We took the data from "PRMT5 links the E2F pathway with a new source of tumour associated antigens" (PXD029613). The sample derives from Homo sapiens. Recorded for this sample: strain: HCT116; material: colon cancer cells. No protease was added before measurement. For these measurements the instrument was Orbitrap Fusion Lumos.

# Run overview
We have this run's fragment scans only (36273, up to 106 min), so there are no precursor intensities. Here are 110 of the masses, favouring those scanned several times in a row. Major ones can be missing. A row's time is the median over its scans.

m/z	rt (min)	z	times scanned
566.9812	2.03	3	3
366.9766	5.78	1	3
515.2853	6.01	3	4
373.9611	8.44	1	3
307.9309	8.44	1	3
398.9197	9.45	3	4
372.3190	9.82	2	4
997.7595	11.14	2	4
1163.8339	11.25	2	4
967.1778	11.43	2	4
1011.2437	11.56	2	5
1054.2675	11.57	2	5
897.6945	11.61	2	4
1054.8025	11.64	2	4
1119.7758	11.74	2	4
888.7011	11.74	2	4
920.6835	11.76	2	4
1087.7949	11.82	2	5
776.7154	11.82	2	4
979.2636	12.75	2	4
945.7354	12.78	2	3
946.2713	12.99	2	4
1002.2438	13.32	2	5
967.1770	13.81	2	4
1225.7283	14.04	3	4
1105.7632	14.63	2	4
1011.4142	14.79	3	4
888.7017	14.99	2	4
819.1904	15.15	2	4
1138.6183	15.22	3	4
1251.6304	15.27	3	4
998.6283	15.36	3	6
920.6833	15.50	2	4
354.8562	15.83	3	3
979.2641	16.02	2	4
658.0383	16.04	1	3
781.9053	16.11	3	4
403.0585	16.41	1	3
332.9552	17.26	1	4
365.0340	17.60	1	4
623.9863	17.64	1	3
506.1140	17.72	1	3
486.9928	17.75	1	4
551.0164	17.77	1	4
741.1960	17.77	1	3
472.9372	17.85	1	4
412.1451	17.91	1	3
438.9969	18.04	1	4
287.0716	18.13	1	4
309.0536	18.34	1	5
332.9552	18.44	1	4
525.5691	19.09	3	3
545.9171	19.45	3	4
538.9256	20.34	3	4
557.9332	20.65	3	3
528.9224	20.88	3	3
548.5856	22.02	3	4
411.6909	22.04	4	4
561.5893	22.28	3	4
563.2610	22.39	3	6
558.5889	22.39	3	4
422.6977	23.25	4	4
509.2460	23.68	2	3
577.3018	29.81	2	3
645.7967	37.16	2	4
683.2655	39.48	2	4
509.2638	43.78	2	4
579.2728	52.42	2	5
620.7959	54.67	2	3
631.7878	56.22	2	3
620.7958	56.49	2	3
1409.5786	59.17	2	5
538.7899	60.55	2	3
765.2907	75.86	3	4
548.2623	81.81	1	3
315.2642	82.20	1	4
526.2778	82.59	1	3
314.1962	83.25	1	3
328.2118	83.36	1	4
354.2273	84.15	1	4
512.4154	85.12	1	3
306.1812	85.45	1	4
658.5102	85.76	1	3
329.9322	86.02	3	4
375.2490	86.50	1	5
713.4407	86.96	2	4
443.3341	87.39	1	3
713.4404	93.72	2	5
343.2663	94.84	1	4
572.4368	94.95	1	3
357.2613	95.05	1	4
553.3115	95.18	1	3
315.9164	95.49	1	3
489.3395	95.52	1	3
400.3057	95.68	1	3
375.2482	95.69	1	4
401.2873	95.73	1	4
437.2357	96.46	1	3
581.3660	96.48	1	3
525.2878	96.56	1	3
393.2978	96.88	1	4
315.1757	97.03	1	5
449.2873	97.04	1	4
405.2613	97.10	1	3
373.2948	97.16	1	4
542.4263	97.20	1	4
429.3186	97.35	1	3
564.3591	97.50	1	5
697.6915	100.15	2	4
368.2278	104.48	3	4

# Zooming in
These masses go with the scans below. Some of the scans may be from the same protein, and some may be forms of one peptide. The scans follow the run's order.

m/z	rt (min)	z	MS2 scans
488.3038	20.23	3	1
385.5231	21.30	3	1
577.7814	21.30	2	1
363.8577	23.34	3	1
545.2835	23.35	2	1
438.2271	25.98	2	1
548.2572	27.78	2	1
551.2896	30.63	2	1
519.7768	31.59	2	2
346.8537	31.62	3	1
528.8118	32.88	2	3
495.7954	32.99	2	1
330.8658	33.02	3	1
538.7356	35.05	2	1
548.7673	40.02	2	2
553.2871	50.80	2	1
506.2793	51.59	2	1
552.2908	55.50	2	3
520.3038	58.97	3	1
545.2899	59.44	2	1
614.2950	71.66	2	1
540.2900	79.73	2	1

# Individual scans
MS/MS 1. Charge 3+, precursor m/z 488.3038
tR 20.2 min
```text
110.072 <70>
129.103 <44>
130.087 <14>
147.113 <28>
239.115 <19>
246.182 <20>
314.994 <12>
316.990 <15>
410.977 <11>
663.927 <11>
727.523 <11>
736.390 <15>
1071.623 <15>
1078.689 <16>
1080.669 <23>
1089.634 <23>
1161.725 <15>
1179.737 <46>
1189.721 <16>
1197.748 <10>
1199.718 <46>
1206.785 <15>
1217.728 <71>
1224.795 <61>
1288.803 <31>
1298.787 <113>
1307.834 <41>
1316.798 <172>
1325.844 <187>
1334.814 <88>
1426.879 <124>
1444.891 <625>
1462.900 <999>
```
Call: HTNNLRPKKKVK (confidence 99%)
Source protein: Ubiquitin-ribosomal protein eL40 fusion protein (UBA52, P62987)
Peak identities: 110.07 imm. H; 129.10 y1-H2O; 130.09 y1-NH3; 147.11 y1; 239.12 b2; 246.18 y2; 727.52 y6; 736.39 b6; 1071.62 b9-H2O; 1089.63 b9; 1199.72 b10-H2O; 1217.73 b10; 1224.80 y10; 1288.80 a11; 1298.79 b11-H2O; 1307.83 y11-H2O; 1316.80 b11; 1325.84 y11; 1462.90 precursor

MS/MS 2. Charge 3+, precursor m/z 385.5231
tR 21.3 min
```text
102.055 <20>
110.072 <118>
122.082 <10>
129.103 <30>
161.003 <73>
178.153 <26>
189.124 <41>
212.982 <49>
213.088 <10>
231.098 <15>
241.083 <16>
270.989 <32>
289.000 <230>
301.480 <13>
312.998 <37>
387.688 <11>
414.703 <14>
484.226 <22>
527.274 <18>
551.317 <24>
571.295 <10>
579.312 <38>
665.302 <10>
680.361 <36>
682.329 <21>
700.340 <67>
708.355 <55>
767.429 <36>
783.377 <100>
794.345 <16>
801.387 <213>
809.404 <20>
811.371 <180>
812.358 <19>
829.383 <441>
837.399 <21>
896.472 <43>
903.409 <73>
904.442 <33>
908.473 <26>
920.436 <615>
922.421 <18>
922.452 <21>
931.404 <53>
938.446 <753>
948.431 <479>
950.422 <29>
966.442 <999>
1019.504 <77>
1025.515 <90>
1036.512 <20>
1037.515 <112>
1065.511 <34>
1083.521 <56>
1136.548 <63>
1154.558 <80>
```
Call: EEERREHVA (confidence 99%)
Source protein: Septin-7 (SEPTIN7, Q16181)
Peak identities: 102.06 a1; 110.07 imm. H; 189.12 y2; 231.10 a2; 241.08 b2-H2O; 571.30 internal-EERR; 579.31 internal-RREH; 682.33 b5-H2O; 700.34 b5; 767.43 y6; 801.39 a6; 811.37 b6-H2O; 812.36 b6-NH3; 829.38 b6; 896.47 y7; 938.45 a7; 948.43 b7-H2O; 966.44 b7; 1025.52 y8; 1037.52 a8; 1065.51 b8; 1154.56 precursor

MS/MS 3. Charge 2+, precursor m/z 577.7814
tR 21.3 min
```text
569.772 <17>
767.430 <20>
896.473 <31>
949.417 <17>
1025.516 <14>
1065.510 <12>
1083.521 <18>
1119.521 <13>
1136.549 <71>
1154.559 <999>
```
The same neutral mass as scan 2, at another charge and at about the same time. Recurring here: that scan's b8, y6, y7 and y8.
Call: EEERREHVA (confidence 90%)
Source protein: Septin-7 (SEPTIN7, Q16181)
Peak identities: 767.43 y6; 896.47 y7; 949.42 b7-NH3; 1025.52 y8; 1065.51 b8; 1154.56 precursor

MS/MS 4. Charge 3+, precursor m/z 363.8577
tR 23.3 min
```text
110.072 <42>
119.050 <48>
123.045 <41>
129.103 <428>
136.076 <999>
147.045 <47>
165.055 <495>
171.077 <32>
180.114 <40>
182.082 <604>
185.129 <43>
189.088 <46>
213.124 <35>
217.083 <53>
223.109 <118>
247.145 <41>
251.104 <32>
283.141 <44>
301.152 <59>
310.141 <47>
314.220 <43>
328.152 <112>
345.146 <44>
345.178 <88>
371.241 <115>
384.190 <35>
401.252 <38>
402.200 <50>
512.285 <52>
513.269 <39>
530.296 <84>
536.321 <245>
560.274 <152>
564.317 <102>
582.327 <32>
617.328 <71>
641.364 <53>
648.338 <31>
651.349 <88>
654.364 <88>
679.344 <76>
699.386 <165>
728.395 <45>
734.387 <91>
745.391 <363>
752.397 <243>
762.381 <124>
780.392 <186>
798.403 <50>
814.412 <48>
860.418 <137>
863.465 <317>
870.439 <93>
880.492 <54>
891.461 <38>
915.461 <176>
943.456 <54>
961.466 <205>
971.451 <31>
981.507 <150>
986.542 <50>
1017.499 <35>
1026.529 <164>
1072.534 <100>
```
Call: KTDGKKSYY (confidence 99%)
Source protein: DNA (cytosine-5)-methyltransferase 1 (DNMT1, P26358)
Peak identities: 136.08 imm. Y; 182.08 y1; 189.09 internal-TD-CO; 213.12 b2-NH3; 217.08 internal-TD; 223.11 internal-SY-CO; 251.10 internal-SY; 301.15 internal-DGK; 314.22 internal-GKK; 328.15 b3-NH3; 345.15 y2; 345.18 b3; 384.19 b4-H2O; 401.25 internal-GKKS; 402.20 b4; 512.29 b5-H2O; 513.27 b5-NH3; 530.30 b5; 560.27 y4; 641.36 b6-NH3; 728.40 b7-NH3; 745.39 y6; 860.42 y7; 891.46 b8-NH3; 943.46 y8-H2O; 961.47 y8

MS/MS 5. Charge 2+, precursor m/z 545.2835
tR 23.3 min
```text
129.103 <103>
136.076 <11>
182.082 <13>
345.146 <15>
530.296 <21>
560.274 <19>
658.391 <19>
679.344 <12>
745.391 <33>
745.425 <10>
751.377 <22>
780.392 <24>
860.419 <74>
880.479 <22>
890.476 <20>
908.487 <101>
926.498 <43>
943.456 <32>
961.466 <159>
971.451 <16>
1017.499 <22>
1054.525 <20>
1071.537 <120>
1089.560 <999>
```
Same neutral mass as scan 4, at another charge and at about the same time. Recurring here: that scan's b5, y1, y2, y4, y6, y7 and y8.
Call: KTDGKKSYY (confidence 99%)
Source protein: DNA (cytosine-5)-methyltransferase 1 (DNMT1, P26358)
Peak identities: 136.08 imm. Y; 182.08 y1; 345.15 y2; 530.30 b5; 560.27 y4; 658.39 b6; 745.39 y6; 745.43 b7; 860.42 y7; 890.48 b8-H2O; 908.49 b8; 943.46 y8-H2O; 961.47 y8; 1089.56 precursor

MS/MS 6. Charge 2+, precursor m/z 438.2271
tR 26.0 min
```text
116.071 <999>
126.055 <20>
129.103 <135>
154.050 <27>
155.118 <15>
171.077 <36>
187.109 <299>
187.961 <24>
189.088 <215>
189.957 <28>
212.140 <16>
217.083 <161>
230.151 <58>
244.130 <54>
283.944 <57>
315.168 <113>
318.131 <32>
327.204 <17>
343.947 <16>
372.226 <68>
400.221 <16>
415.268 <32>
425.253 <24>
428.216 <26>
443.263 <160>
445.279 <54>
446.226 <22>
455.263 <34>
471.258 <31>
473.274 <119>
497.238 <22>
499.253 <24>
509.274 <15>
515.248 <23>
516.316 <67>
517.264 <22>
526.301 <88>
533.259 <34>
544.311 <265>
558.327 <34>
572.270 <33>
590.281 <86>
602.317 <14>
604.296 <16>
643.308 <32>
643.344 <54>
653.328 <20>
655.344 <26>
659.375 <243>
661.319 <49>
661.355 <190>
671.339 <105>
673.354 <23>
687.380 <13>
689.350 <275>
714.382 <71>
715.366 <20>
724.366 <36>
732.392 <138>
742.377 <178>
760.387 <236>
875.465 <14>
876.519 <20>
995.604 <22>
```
Call: SETKSGVAP (confidence 99%)
Source protein: Protein OS-9 (OS9, Q13438)
Peak identities: 116.07 y1; 187.11 y2; 189.09 a2; 212.14 internal-TK-H2O; 217.08 b2; 230.15 internal-TK; 244.13 internal-SGV; 315.17 internal-SGVA; 318.13 b3; 372.23 internal-KSGV; 428.22 b4-H2O; 446.23 b4; 515.25 b5-H2O; 533.26 b5; 558.33 y6; 572.27 b6-H2O; 590.28 b6; 659.38 y7; 661.36 a7; 671.34 b7-H2O; 689.35 b7; 732.39 a8; 742.38 b8-H2O; 760.39 b8

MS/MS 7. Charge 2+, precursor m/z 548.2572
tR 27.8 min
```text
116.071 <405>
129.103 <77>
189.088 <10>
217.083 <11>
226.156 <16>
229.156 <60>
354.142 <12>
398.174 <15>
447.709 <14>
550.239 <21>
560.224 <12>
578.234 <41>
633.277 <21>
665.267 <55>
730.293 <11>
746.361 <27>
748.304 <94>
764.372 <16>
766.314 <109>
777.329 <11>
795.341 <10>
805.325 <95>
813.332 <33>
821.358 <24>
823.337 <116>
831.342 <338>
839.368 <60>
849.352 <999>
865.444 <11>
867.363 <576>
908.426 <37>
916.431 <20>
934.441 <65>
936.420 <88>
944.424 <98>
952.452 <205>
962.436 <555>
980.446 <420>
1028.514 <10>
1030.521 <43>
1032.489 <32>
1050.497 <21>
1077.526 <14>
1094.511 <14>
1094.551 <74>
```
Call: SEHSHSTTLP (confidence 99%)
Source protein: Integrin beta-4 (ITGB4, P16144)
Peak identities: 116.07 y1; 189.09 a2; 217.08 b2; 229.16 y2; 354.14 b3; 550.24 a5; 560.22 b5-H2O; 578.23 b5; 665.27 b6; 748.30 b7-H2O; 766.31 b7; 839.37 a8; 849.35 b8-H2O; 867.36 b8; 952.45 a9; 962.44 b9-H2O; 980.45 b9

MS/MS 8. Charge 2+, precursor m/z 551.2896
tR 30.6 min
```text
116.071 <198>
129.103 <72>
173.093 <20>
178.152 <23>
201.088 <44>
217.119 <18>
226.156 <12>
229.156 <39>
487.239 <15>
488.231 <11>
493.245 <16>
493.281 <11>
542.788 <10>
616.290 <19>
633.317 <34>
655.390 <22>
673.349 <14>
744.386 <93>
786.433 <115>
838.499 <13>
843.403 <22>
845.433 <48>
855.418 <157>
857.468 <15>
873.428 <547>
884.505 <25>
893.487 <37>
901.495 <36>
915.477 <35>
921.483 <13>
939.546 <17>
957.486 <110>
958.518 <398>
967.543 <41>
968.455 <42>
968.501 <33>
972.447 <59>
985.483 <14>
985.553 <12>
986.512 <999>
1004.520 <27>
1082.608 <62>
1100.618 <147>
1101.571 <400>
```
Call: AEMRQKEIP (confidence 99%)
Source protein: DNA (cytosine-5)-methyltransferase 1 (DNMT1, P26358)
Peak identities: 116.07 y1; 173.09 a2; 201.09 b2; 229.16 y2; 488.23 b4; 616.29 b5; 744.39 b6; 845.43 a7; 855.42 b7-H2O; 873.43 b7; 901.50 y7; 958.52 a8; 968.50 b8-H2O; 986.51 b8; 1101.57 precursor

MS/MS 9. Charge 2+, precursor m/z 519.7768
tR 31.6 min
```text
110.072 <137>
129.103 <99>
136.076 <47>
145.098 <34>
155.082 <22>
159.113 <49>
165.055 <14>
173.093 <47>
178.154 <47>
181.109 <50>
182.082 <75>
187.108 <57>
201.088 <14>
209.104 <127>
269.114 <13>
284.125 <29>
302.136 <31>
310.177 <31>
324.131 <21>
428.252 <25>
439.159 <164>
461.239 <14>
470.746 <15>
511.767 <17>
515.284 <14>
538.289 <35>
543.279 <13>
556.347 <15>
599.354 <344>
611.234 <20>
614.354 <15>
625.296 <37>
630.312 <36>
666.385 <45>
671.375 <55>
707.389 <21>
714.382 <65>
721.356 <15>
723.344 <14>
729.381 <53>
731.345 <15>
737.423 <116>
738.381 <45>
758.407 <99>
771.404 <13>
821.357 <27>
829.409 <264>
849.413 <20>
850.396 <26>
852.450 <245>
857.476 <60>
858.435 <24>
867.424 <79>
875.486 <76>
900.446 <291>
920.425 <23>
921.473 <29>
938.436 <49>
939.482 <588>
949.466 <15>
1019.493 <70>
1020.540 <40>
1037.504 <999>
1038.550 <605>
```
Call: VSDAKLDKY (confidence 99%)
Source protein: REST corepressor 2 (RCOR2, Q8IZ40)
Peak identities: 136.08 imm. Y; 159.11 a2; 182.08 y1; 187.11 b2; 284.13 b3-H2O; 302.14 b3; 310.18 y2; 428.25 internal-DAKL; 461.24 y8-H2O++; 538.29 y4; 614.35 b6; 666.39 y5; 729.38 b7; 737.42 y6; 852.45 y7; 857.48 b8; 921.47 y8-H2O; 939.48 y8; 1038.55 precursor
Probable second peptide in the scan: HADDPERVV [z=2] - 209.10 b2; 324.13 b3; 439.16 b4; 599.35 y5; 714.38 y6; 821.36 b7; 829.41 y7; 900.45 y8; 920.43 b8

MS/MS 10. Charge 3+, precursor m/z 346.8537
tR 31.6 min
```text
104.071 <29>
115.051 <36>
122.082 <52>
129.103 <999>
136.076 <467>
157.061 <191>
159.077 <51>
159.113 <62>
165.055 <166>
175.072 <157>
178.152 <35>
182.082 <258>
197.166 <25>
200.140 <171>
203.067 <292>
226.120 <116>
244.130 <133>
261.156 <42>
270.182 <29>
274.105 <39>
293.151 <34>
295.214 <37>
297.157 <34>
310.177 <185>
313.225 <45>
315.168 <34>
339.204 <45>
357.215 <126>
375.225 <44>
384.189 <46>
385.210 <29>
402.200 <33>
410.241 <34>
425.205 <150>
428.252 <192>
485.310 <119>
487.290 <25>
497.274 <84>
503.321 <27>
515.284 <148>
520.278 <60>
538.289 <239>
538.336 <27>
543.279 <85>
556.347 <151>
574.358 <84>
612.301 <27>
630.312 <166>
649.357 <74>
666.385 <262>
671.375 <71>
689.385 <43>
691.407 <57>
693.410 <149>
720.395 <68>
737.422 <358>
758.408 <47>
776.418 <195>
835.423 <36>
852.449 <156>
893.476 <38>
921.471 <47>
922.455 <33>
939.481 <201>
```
Same neutral mass as scan 9, in a different charge state and at about the same time. Shared peaks include that scan's y1, y2, y4, y5, y6, y7 and y8.
Call: VSDAKLDKY (confidence 99%)
Source protein: REST corepressor 2 (RCOR2, Q8IZ40)
Peak identities: 136.08 imm. Y; 159.11 a2; 182.08 y1; 274.11 internal-SDA; 293.15 y2-NH3; 310.18 y2; 313.23 internal-AKL; 315.17 internal-DAK; 357.22 internal-KLD; 402.20 internal-SDAK; 425.21 y3; 428.25 internal-DAKL; 485.31 internal-KLDK; 520.28 y4-H2O; 538.29 y4; 649.36 y5-NH3; 666.39 y5; 720.40 y6-NH3; 737.42 y6; 835.42 y7-NH3; 852.45 y7; 921.47 y8-H2O; 922.46 y8-NH3; 939.48 y8

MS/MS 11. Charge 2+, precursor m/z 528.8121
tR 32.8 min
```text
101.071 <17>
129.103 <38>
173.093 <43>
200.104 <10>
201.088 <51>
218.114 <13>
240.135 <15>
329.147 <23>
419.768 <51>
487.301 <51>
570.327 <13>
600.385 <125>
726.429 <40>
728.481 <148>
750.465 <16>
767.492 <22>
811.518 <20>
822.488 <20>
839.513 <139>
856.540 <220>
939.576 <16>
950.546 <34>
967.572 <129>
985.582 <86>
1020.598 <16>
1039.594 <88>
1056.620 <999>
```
Call: AEQKLRIQA (confidence 99%)
Source protein: Myb-binding protein 1A (MYBBP1A, Q9BQG0)
Peak identities: 101.07 imm. Q; 173.09 a2; 200.10 y2-H2O; 201.09 b2; 218.11 y2; 329.15 b3; 487.30 y4; 570.33 b5; 600.39 y5; 726.43 b6; 728.48 y6; 811.52 a7; 822.49 b7-NH3; 839.51 b7; 856.54 y7; 939.58 a8; 950.55 b8-NH3; 967.57 b8; 985.58 y8; 1056.62 precursor

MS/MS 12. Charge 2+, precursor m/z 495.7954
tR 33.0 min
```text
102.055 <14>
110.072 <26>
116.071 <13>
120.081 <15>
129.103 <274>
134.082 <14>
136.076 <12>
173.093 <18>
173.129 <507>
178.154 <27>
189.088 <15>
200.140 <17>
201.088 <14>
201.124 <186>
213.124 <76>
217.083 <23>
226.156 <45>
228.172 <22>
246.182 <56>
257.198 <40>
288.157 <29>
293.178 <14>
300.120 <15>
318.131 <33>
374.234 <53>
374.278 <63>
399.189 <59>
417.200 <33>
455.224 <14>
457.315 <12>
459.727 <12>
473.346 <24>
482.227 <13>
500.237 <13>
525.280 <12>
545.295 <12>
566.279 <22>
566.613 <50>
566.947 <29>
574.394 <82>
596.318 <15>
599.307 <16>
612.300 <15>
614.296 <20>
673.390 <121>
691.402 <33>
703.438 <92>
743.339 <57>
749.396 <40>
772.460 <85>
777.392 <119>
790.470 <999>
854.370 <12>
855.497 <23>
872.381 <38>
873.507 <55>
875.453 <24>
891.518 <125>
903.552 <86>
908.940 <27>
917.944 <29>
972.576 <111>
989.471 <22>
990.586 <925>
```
Call: SLSETVKKV (confidence 99%)
Source protein: CD109 antigen (CD109, Q6YHK3)
Peak identities: 102.06 imm. E; 173.13 a2; 189.09 internal-SE-CO; 201.12 b2; 217.08 internal-SE; 228.17 y2-H2O; 246.18 y2; 257.20 internal-KK; 288.16 b3; 300.12 internal-SET-H2O; 318.13 internal-SET; 374.28 y3; 399.19 b4-H2O; 417.20 b4; 457.32 internal-TVKK; 473.35 y4; 500.24 b5-H2O; 574.39 y5; 599.31 b6-H2O; 703.44 y6; 772.46 y7-H2O; 790.47 y7; 855.50 b8-H2O; 873.51 b8; 903.55 y8; 990.59 precursor

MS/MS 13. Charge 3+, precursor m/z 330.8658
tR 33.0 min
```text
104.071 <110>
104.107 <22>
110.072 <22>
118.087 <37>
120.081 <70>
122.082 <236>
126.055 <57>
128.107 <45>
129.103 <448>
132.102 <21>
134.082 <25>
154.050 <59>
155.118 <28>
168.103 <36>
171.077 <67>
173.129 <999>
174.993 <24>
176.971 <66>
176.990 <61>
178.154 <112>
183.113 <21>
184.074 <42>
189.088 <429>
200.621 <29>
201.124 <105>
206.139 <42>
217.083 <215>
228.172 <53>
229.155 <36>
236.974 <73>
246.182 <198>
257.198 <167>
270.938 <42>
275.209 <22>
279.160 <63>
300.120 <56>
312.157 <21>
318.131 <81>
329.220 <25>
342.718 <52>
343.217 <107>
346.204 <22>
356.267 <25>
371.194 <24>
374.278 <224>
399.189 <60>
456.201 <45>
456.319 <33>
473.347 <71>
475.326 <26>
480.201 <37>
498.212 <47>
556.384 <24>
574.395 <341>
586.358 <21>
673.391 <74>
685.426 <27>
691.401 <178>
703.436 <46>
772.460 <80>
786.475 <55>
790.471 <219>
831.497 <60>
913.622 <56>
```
Same neutral mass as scan 12, at another charge and at about the same time. Shared peaks include scan 12's b2, y2, y3, y4, y5, y6 and y7.
Call: SLSETVKKV (confidence 99%)
Source protein: CD109 antigen (CD109, Q6YHK3)
Peak identities: 118.09 y1; 173.13 a2; 183.11 b2-H2O; 189.09 internal-SE-CO; 201.12 b2; 217.08 internal-SE; 228.17 y2-H2O; 229.16 y2-NH3; 246.18 y2; 257.20 internal-KK; 300.12 internal-SET-H2O; 318.13 internal-SET; 329.22 internal-TVK; 343.22 y6-H2O++; 356.27 y3-H2O; 374.28 y3; 399.19 b4-H2O; 456.32 y4-NH3; 473.35 y4; 556.38 y5-H2O; 574.40 y5; 685.43 y6-H2O; 703.44 y6; 772.46 y7-H2O; 790.47 y7

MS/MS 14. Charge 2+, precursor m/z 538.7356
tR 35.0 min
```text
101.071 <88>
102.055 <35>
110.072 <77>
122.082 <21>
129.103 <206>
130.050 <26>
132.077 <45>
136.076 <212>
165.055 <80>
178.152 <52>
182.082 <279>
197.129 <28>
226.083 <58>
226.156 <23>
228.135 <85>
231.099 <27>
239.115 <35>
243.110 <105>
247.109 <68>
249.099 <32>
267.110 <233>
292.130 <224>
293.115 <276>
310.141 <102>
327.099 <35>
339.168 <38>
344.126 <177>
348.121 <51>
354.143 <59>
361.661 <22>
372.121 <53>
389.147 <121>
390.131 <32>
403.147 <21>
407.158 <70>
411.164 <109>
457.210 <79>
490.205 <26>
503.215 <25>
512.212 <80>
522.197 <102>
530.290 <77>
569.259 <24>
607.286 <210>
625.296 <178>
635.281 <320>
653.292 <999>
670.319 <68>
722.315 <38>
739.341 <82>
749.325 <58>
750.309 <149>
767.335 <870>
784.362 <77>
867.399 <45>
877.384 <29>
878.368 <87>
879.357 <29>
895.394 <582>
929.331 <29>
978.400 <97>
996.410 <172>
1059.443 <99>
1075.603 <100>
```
Call: HESGELNQY (confidence 99%)
Source protein: Eukaryotic translation initiation factor 3 subunit I (EIF3I, Q13347)
Peak identities: 101.07 imm. Q; 102.06 imm. E; 110.07 imm. H; 136.08 imm. Y; 182.08 y1; 228.14 internal-LN; 239.12 a2; 243.11 internal-NQ; 249.10 b2-H2O; 267.11 b2; 292.13 y2-H2O; 293.12 y2-NH3; 310.14 y2; 354.14 b3; 403.15 internal-ESGE; 407.16 y3-NH3; 411.16 b4; 522.20 b5-H2O; 625.30 a6; 635.28 b6-H2O; 653.29 b6; 739.34 a7; 749.33 b7-H2O; 750.31 b7-NH3; 767.34 b7; 867.40 a8; 877.38 b8-H2O; 878.37 b8-NH3; 895.39 b8

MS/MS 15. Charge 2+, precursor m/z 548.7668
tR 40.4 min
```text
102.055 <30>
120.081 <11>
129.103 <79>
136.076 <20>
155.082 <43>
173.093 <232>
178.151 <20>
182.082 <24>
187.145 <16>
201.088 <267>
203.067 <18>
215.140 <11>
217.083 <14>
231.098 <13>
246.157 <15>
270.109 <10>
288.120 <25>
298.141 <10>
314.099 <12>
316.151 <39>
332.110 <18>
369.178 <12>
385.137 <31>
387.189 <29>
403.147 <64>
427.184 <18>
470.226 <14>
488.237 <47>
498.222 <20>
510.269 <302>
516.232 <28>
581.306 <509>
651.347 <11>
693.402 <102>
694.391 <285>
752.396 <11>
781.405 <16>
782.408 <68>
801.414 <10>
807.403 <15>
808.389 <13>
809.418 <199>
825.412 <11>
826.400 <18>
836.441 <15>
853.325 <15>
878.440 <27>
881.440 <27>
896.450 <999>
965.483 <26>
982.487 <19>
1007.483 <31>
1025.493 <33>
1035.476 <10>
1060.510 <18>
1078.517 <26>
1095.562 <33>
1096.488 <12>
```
Call: AESDLAYTRA (confidence 99%)
Source protein: Spermine synthase (SMS, P52788)
Peak identities: 102.06 imm. E; 136.08 imm. Y; 173.09 a2; 201.09 b2; 203.07 internal-SD; 217.08 internal-ES; 246.16 y2; 270.11 b3-H2O; 288.12 b3; 298.14 internal-SDL-H2O; 314.10 internal-ESD-H2O; 316.15 internal-SDL; 332.11 internal-ESD; 385.14 b4-H2O; 387.19 internal-SDLA; 403.15 b4; 488.24 a5; 498.22 b5-H2O; 510.27 y4; 516.23 b5; 581.31 y5; 694.39 y6; 809.42 y7; 878.44 y8-H2O; 896.45 y8; 1007.48 b9; 1025.49 y9

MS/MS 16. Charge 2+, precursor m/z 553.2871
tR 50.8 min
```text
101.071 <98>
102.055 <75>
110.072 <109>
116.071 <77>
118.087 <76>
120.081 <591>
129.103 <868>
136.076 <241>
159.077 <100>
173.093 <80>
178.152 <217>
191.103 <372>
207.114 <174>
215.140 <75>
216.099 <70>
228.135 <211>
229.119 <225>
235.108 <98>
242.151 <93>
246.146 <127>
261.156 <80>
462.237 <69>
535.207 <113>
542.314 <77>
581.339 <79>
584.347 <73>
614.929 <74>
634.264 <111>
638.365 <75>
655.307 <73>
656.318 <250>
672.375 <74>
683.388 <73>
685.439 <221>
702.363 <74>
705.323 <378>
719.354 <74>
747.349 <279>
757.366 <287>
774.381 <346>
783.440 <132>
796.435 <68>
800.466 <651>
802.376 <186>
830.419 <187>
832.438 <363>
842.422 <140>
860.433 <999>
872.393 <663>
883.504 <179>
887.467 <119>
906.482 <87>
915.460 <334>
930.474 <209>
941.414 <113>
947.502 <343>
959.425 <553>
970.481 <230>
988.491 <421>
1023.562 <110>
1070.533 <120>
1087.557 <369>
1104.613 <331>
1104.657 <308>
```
Call: GTM(ox)DGRILQV (confidence 99%)
Source protein: Macrophage-stimulating protein receptor (MST1R, Q04912)
Peak identities: 101.07 imm. Q; 118.09 y1; 159.08 b2; 228.14 y2-H2O; 229.12 y2-NH3; 246.15 y2; 634.26 b6; 685.44 y6; 719.35 a7; 747.35 b7; 783.44 y7-NH3; 796.44 b8-CH4SO; 800.47 y7; 832.44 a8; 842.42 b8-H2O; 860.43 b8; 883.50 y8-CH4SO; 930.47 y8-NH3; 947.50 y8; 970.48 b9-H2O; 988.49 b9

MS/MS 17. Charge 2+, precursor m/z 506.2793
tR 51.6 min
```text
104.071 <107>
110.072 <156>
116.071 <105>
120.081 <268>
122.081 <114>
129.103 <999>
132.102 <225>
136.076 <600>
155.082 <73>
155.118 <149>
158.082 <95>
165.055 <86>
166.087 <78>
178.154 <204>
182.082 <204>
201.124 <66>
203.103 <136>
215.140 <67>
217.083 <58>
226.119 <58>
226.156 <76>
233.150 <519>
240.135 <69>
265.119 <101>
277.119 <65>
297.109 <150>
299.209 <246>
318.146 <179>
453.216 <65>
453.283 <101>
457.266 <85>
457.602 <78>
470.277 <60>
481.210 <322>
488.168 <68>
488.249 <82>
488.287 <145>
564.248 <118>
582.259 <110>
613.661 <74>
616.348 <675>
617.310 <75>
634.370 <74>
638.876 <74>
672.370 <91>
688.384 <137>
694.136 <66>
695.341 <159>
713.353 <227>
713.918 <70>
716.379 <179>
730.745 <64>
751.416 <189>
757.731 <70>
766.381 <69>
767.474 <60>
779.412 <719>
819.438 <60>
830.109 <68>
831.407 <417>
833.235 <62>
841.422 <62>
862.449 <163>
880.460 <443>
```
Call: KVAPGYYTL (confidence 99%)
Source protein: Integrin beta-4 (ITGB4, P16144)
Peak identities: 132.10 y1; 136.08 imm. Y; 215.14 y2-H2O; 226.12 internal-APG; 233.15 y2; 299.21 b3; 318.15 internal-PGY; 453.28 b5; 481.21 internal-PGYY; 582.26 internal-PGYYT; 616.35 b6; 695.34 y6-H2O; 713.35 y6; 751.42 a7; 766.38 y7-H2O; 779.41 b7; 862.45 b8-H2O; 880.46 b8

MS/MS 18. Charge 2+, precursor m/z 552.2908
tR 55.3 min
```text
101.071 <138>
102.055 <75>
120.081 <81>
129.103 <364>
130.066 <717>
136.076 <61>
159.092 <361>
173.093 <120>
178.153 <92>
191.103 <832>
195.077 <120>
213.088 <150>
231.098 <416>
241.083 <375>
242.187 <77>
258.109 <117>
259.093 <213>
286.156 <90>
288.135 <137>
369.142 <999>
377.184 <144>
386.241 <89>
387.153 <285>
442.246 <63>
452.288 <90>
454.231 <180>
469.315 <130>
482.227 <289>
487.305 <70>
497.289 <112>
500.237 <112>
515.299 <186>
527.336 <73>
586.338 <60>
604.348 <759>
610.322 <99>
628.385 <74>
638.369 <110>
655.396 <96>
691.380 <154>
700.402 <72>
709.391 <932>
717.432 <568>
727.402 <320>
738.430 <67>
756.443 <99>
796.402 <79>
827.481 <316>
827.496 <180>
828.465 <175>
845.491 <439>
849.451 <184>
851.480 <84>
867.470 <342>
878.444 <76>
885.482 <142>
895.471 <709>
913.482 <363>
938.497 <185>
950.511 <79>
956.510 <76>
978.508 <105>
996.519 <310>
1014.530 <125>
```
Call: EEQIKVWTA (confidence 99%)
Source protein: Importin-9 (IPO9, Q96P70)
Peak identities: 101.07 imm. Q; 102.06 a1; 159.09 imm. W; 173.09 y2-H2O; 191.10 y2; 231.10 a2; 241.08 b2-H2O; 242.19 internal-IK; 258.11 internal-EQ; 259.09 b2; 286.16 internal-VW; 288.14 internal-WT; 369.14 b3-H2O; 377.18 y3; 387.15 b3; 469.32 internal-QIKV; 482.23 b4-H2O; 500.24 b4; 515.30 internal-KVWT; 527.34 internal-IKVW; 586.34 y5-H2O; 604.35 y5; 610.32 b5-H2O; 700.40 y6-NH3; 709.39 b6-H2O; 717.43 y6; 727.40 b6; 827.48 y7-H2O; 828.47 y7-NH3; 845.49 y7; 885.48 a7; 895.47 b7-H2O; 913.48 b7; 996.52 b8-H2O; 1014.53 b8

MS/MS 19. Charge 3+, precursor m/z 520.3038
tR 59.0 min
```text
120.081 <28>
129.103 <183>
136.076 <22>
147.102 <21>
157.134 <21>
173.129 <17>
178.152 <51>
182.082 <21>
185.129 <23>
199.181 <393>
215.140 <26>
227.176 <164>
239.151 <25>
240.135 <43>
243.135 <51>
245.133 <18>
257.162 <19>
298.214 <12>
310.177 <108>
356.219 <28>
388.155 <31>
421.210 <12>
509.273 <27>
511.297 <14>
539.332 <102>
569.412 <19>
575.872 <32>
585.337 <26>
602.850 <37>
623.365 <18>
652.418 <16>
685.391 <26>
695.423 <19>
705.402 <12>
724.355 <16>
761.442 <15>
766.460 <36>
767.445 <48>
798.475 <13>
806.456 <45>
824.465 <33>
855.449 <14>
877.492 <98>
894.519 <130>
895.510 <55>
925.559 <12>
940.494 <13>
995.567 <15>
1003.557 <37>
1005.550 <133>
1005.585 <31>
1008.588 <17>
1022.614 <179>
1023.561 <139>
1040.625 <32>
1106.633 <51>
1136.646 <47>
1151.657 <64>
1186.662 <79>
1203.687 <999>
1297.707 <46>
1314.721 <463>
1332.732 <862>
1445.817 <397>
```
Call: IIEPSLRQLAQKY (confidence 95%)
Source protein: Ubiquitin-ribosomal protein eL40 fusion protein (UBA52, P62987)
Peak identities: 136.08 imm. Y; 157.13 internal-LA-CO; 182.08 y1; 185.13 internal-LA; 199.18 a2; 215.14 internal-IE-CO; 227.18 b2; 243.14 internal-IE; 257.16 internal-QK; 310.18 y2; 356.22 b3; 421.21 y3-NH3; 509.27 y4; 695.42 internal-PSLRQL; 1106.63 y9; 1186.66 y10-NH3; 1203.69 y10; 1314.72 y11-H2O; 1332.73 y11; 1445.82 y12

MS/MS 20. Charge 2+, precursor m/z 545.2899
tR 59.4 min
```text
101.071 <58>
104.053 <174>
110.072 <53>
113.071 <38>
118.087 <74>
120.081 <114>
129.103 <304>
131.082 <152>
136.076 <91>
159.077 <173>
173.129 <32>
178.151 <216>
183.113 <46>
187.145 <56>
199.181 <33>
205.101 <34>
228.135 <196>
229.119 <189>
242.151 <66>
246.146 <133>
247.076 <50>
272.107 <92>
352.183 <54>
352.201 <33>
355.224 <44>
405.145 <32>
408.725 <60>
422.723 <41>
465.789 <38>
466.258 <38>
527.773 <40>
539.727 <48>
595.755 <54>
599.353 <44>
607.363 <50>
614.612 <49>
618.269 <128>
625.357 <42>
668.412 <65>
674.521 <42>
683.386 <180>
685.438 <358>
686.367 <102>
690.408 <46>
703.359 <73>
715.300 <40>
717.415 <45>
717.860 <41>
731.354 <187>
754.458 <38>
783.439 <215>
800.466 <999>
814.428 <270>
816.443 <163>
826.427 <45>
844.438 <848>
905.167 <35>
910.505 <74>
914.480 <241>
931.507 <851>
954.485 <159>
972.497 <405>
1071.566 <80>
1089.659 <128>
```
Compared with scan 16, this peptide measures about 15.99 Da lighter. Recurring here: scan 16's b2, y1, y2, y6 and y7. Moved by the same mass: that scan's b6 to 618.27, b7 to 731.35, b8 to 844.44, b9 to 972.50, y8 to 931.51.
Call: GTMDGRILQV (confidence 99%)
Source protein: Macrophage-stimulating protein receptor (MST1R, Q04912)
Peak identities: 101.07 imm. Q; 104.05 imm. M; 118.09 y1; 131.08 a2; 159.08 b2; 228.14 y2-H2O; 229.12 y2-NH3; 242.15 internal-LQ; 246.15 y2; 247.08 internal-MD; 272.11 b3-H2O; 405.15 b4; 422.72 b8++; 466.26 y8++; 618.27 b6; 668.41 y6-NH3; 685.44 y6; 703.36 a7; 731.35 b7; 783.44 y7-NH3; 800.47 y7; 816.44 a8; 826.43 b8-H2O; 844.44 b8; 914.48 y8-NH3; 931.51 y8; 954.49 b9-H2O; 972.50 b9

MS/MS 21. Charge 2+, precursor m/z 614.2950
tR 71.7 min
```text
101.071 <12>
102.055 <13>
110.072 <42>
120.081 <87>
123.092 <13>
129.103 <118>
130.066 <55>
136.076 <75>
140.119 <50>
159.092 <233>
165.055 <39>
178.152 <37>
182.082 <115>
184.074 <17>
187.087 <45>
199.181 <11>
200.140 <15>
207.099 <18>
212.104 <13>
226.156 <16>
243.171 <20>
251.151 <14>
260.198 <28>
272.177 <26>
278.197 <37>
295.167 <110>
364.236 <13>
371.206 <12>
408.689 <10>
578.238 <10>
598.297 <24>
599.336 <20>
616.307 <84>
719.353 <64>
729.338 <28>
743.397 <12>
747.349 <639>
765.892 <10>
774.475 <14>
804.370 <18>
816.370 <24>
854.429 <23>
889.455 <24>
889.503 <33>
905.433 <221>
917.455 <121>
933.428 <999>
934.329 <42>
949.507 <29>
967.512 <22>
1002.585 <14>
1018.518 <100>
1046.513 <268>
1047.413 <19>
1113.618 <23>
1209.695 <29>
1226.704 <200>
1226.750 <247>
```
Call: RVDASSMWLY (confidence 99%)
Source protein: Two pore channel protein 2 (TPCN2, Q8NHX9)
Peak identities: 136.08 imm. Y; 159.09 imm. W; 182.08 y1; 295.17 y2; 371.21 b3; 598.30 b6-H2O; 616.31 b6; 719.35 a7; 729.34 b7-H2O; 747.35 b7; 905.43 a8; 933.43 b8; 1018.52 a9; 1046.51 b9

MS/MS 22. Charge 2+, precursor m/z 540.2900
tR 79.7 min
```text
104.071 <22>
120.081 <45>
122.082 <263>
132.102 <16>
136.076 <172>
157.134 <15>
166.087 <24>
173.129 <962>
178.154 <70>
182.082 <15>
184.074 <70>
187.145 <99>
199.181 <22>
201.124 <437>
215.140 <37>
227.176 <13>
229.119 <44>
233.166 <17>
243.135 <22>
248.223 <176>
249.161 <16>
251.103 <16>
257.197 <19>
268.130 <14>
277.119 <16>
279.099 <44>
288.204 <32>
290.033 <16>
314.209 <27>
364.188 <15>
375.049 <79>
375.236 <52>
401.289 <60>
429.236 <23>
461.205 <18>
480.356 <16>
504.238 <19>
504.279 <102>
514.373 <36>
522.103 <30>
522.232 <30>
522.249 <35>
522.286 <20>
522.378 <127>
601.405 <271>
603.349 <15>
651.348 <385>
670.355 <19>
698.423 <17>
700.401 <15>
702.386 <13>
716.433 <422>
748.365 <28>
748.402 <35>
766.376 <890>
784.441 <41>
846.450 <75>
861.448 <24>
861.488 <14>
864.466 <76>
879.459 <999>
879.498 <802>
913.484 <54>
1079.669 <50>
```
Call: SLLDFERSL (confidence 99%)
Source protein: BLOC-2 complex member HPS3 (HPS3, Q969F9)
Peak identities: 120.08 imm. F; 132.10 y1; 173.13 a2; 199.18 internal-LL-CO; 201.12 b2; 227.18 internal-LL; 229.12 internal-LD; 277.12 internal-FE; 314.21 b3; 375.24 y3; 429.24 b4; 504.28 y4; 651.35 y5; 748.37 y6-H2O; 766.38 y6; 861.45 b7; 879.46 y7

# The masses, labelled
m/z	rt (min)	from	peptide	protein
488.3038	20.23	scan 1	HTNNLRPKKKVK	UBA52
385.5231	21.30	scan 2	EEERREHVA	SEPTIN7
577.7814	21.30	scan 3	EEERREHVA	SEPTIN7
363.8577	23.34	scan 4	KTDGKKSYY	DNMT1
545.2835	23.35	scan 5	KTDGKKSYY	DNMT1
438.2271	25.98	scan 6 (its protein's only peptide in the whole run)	SETKSGVAP	OS9 (rests on one peptide)
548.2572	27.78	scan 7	SEHSHSTTLP	ITGB4
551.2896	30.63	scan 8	AEMRQKEIP	DNMT1
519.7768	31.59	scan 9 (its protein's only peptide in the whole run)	VSDAKLDKY	RCOR2 (rests on one peptide)
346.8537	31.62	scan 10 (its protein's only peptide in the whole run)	VSDAKLDKY	RCOR2 (rests on one peptide)
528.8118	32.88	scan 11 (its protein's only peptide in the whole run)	AEQKLRIQA	MYBBP1A (rests on one peptide)
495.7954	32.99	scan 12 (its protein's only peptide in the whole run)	SLSETVKKV	CD109 (rests on one peptide)
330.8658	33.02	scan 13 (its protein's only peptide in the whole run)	SLSETVKKV	CD109 (rests on one peptide)
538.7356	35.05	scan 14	HESGELNQY	EIF3I
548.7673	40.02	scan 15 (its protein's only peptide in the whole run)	AESDLAYTRA	SMS (rests on one peptide)
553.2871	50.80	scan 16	GTM(ox)DGRILQV	MST1R
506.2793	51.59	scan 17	KVAPGYYTL	ITGB4
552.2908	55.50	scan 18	EEQIKVWTA	IPO9
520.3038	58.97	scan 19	IIEPSLRQLAQKY	UBA52
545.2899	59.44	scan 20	GTMDGRILQV	MST1R
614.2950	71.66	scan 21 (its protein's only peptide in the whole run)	RVDASSMWLY	TPCN2 (rests on one peptide)
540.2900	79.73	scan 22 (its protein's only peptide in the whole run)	SLLDFERSL	HPS3 (rests on one peptide)

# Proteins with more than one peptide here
- Scans 1 and 19: 2 peptides of Ubiquitin-ribosomal protein eL40 fusion protein (UBA52, P62987). These scans cover residues 77-89 and 117-128 of its 128 residues.
- Scans 4, 5 and 8: 2 peptides of DNA (cytosine-5)-methyltransferase 1 (DNMT1, P26358). These scans cover residues 739-747 and 900-908 of its 1616 residues.
- Scans 7 and 17: 2 peptides of Integrin beta-4 (ITGB4, P16144). These scans cover residues 915-923 and 1498-1507 of its 1822 residues.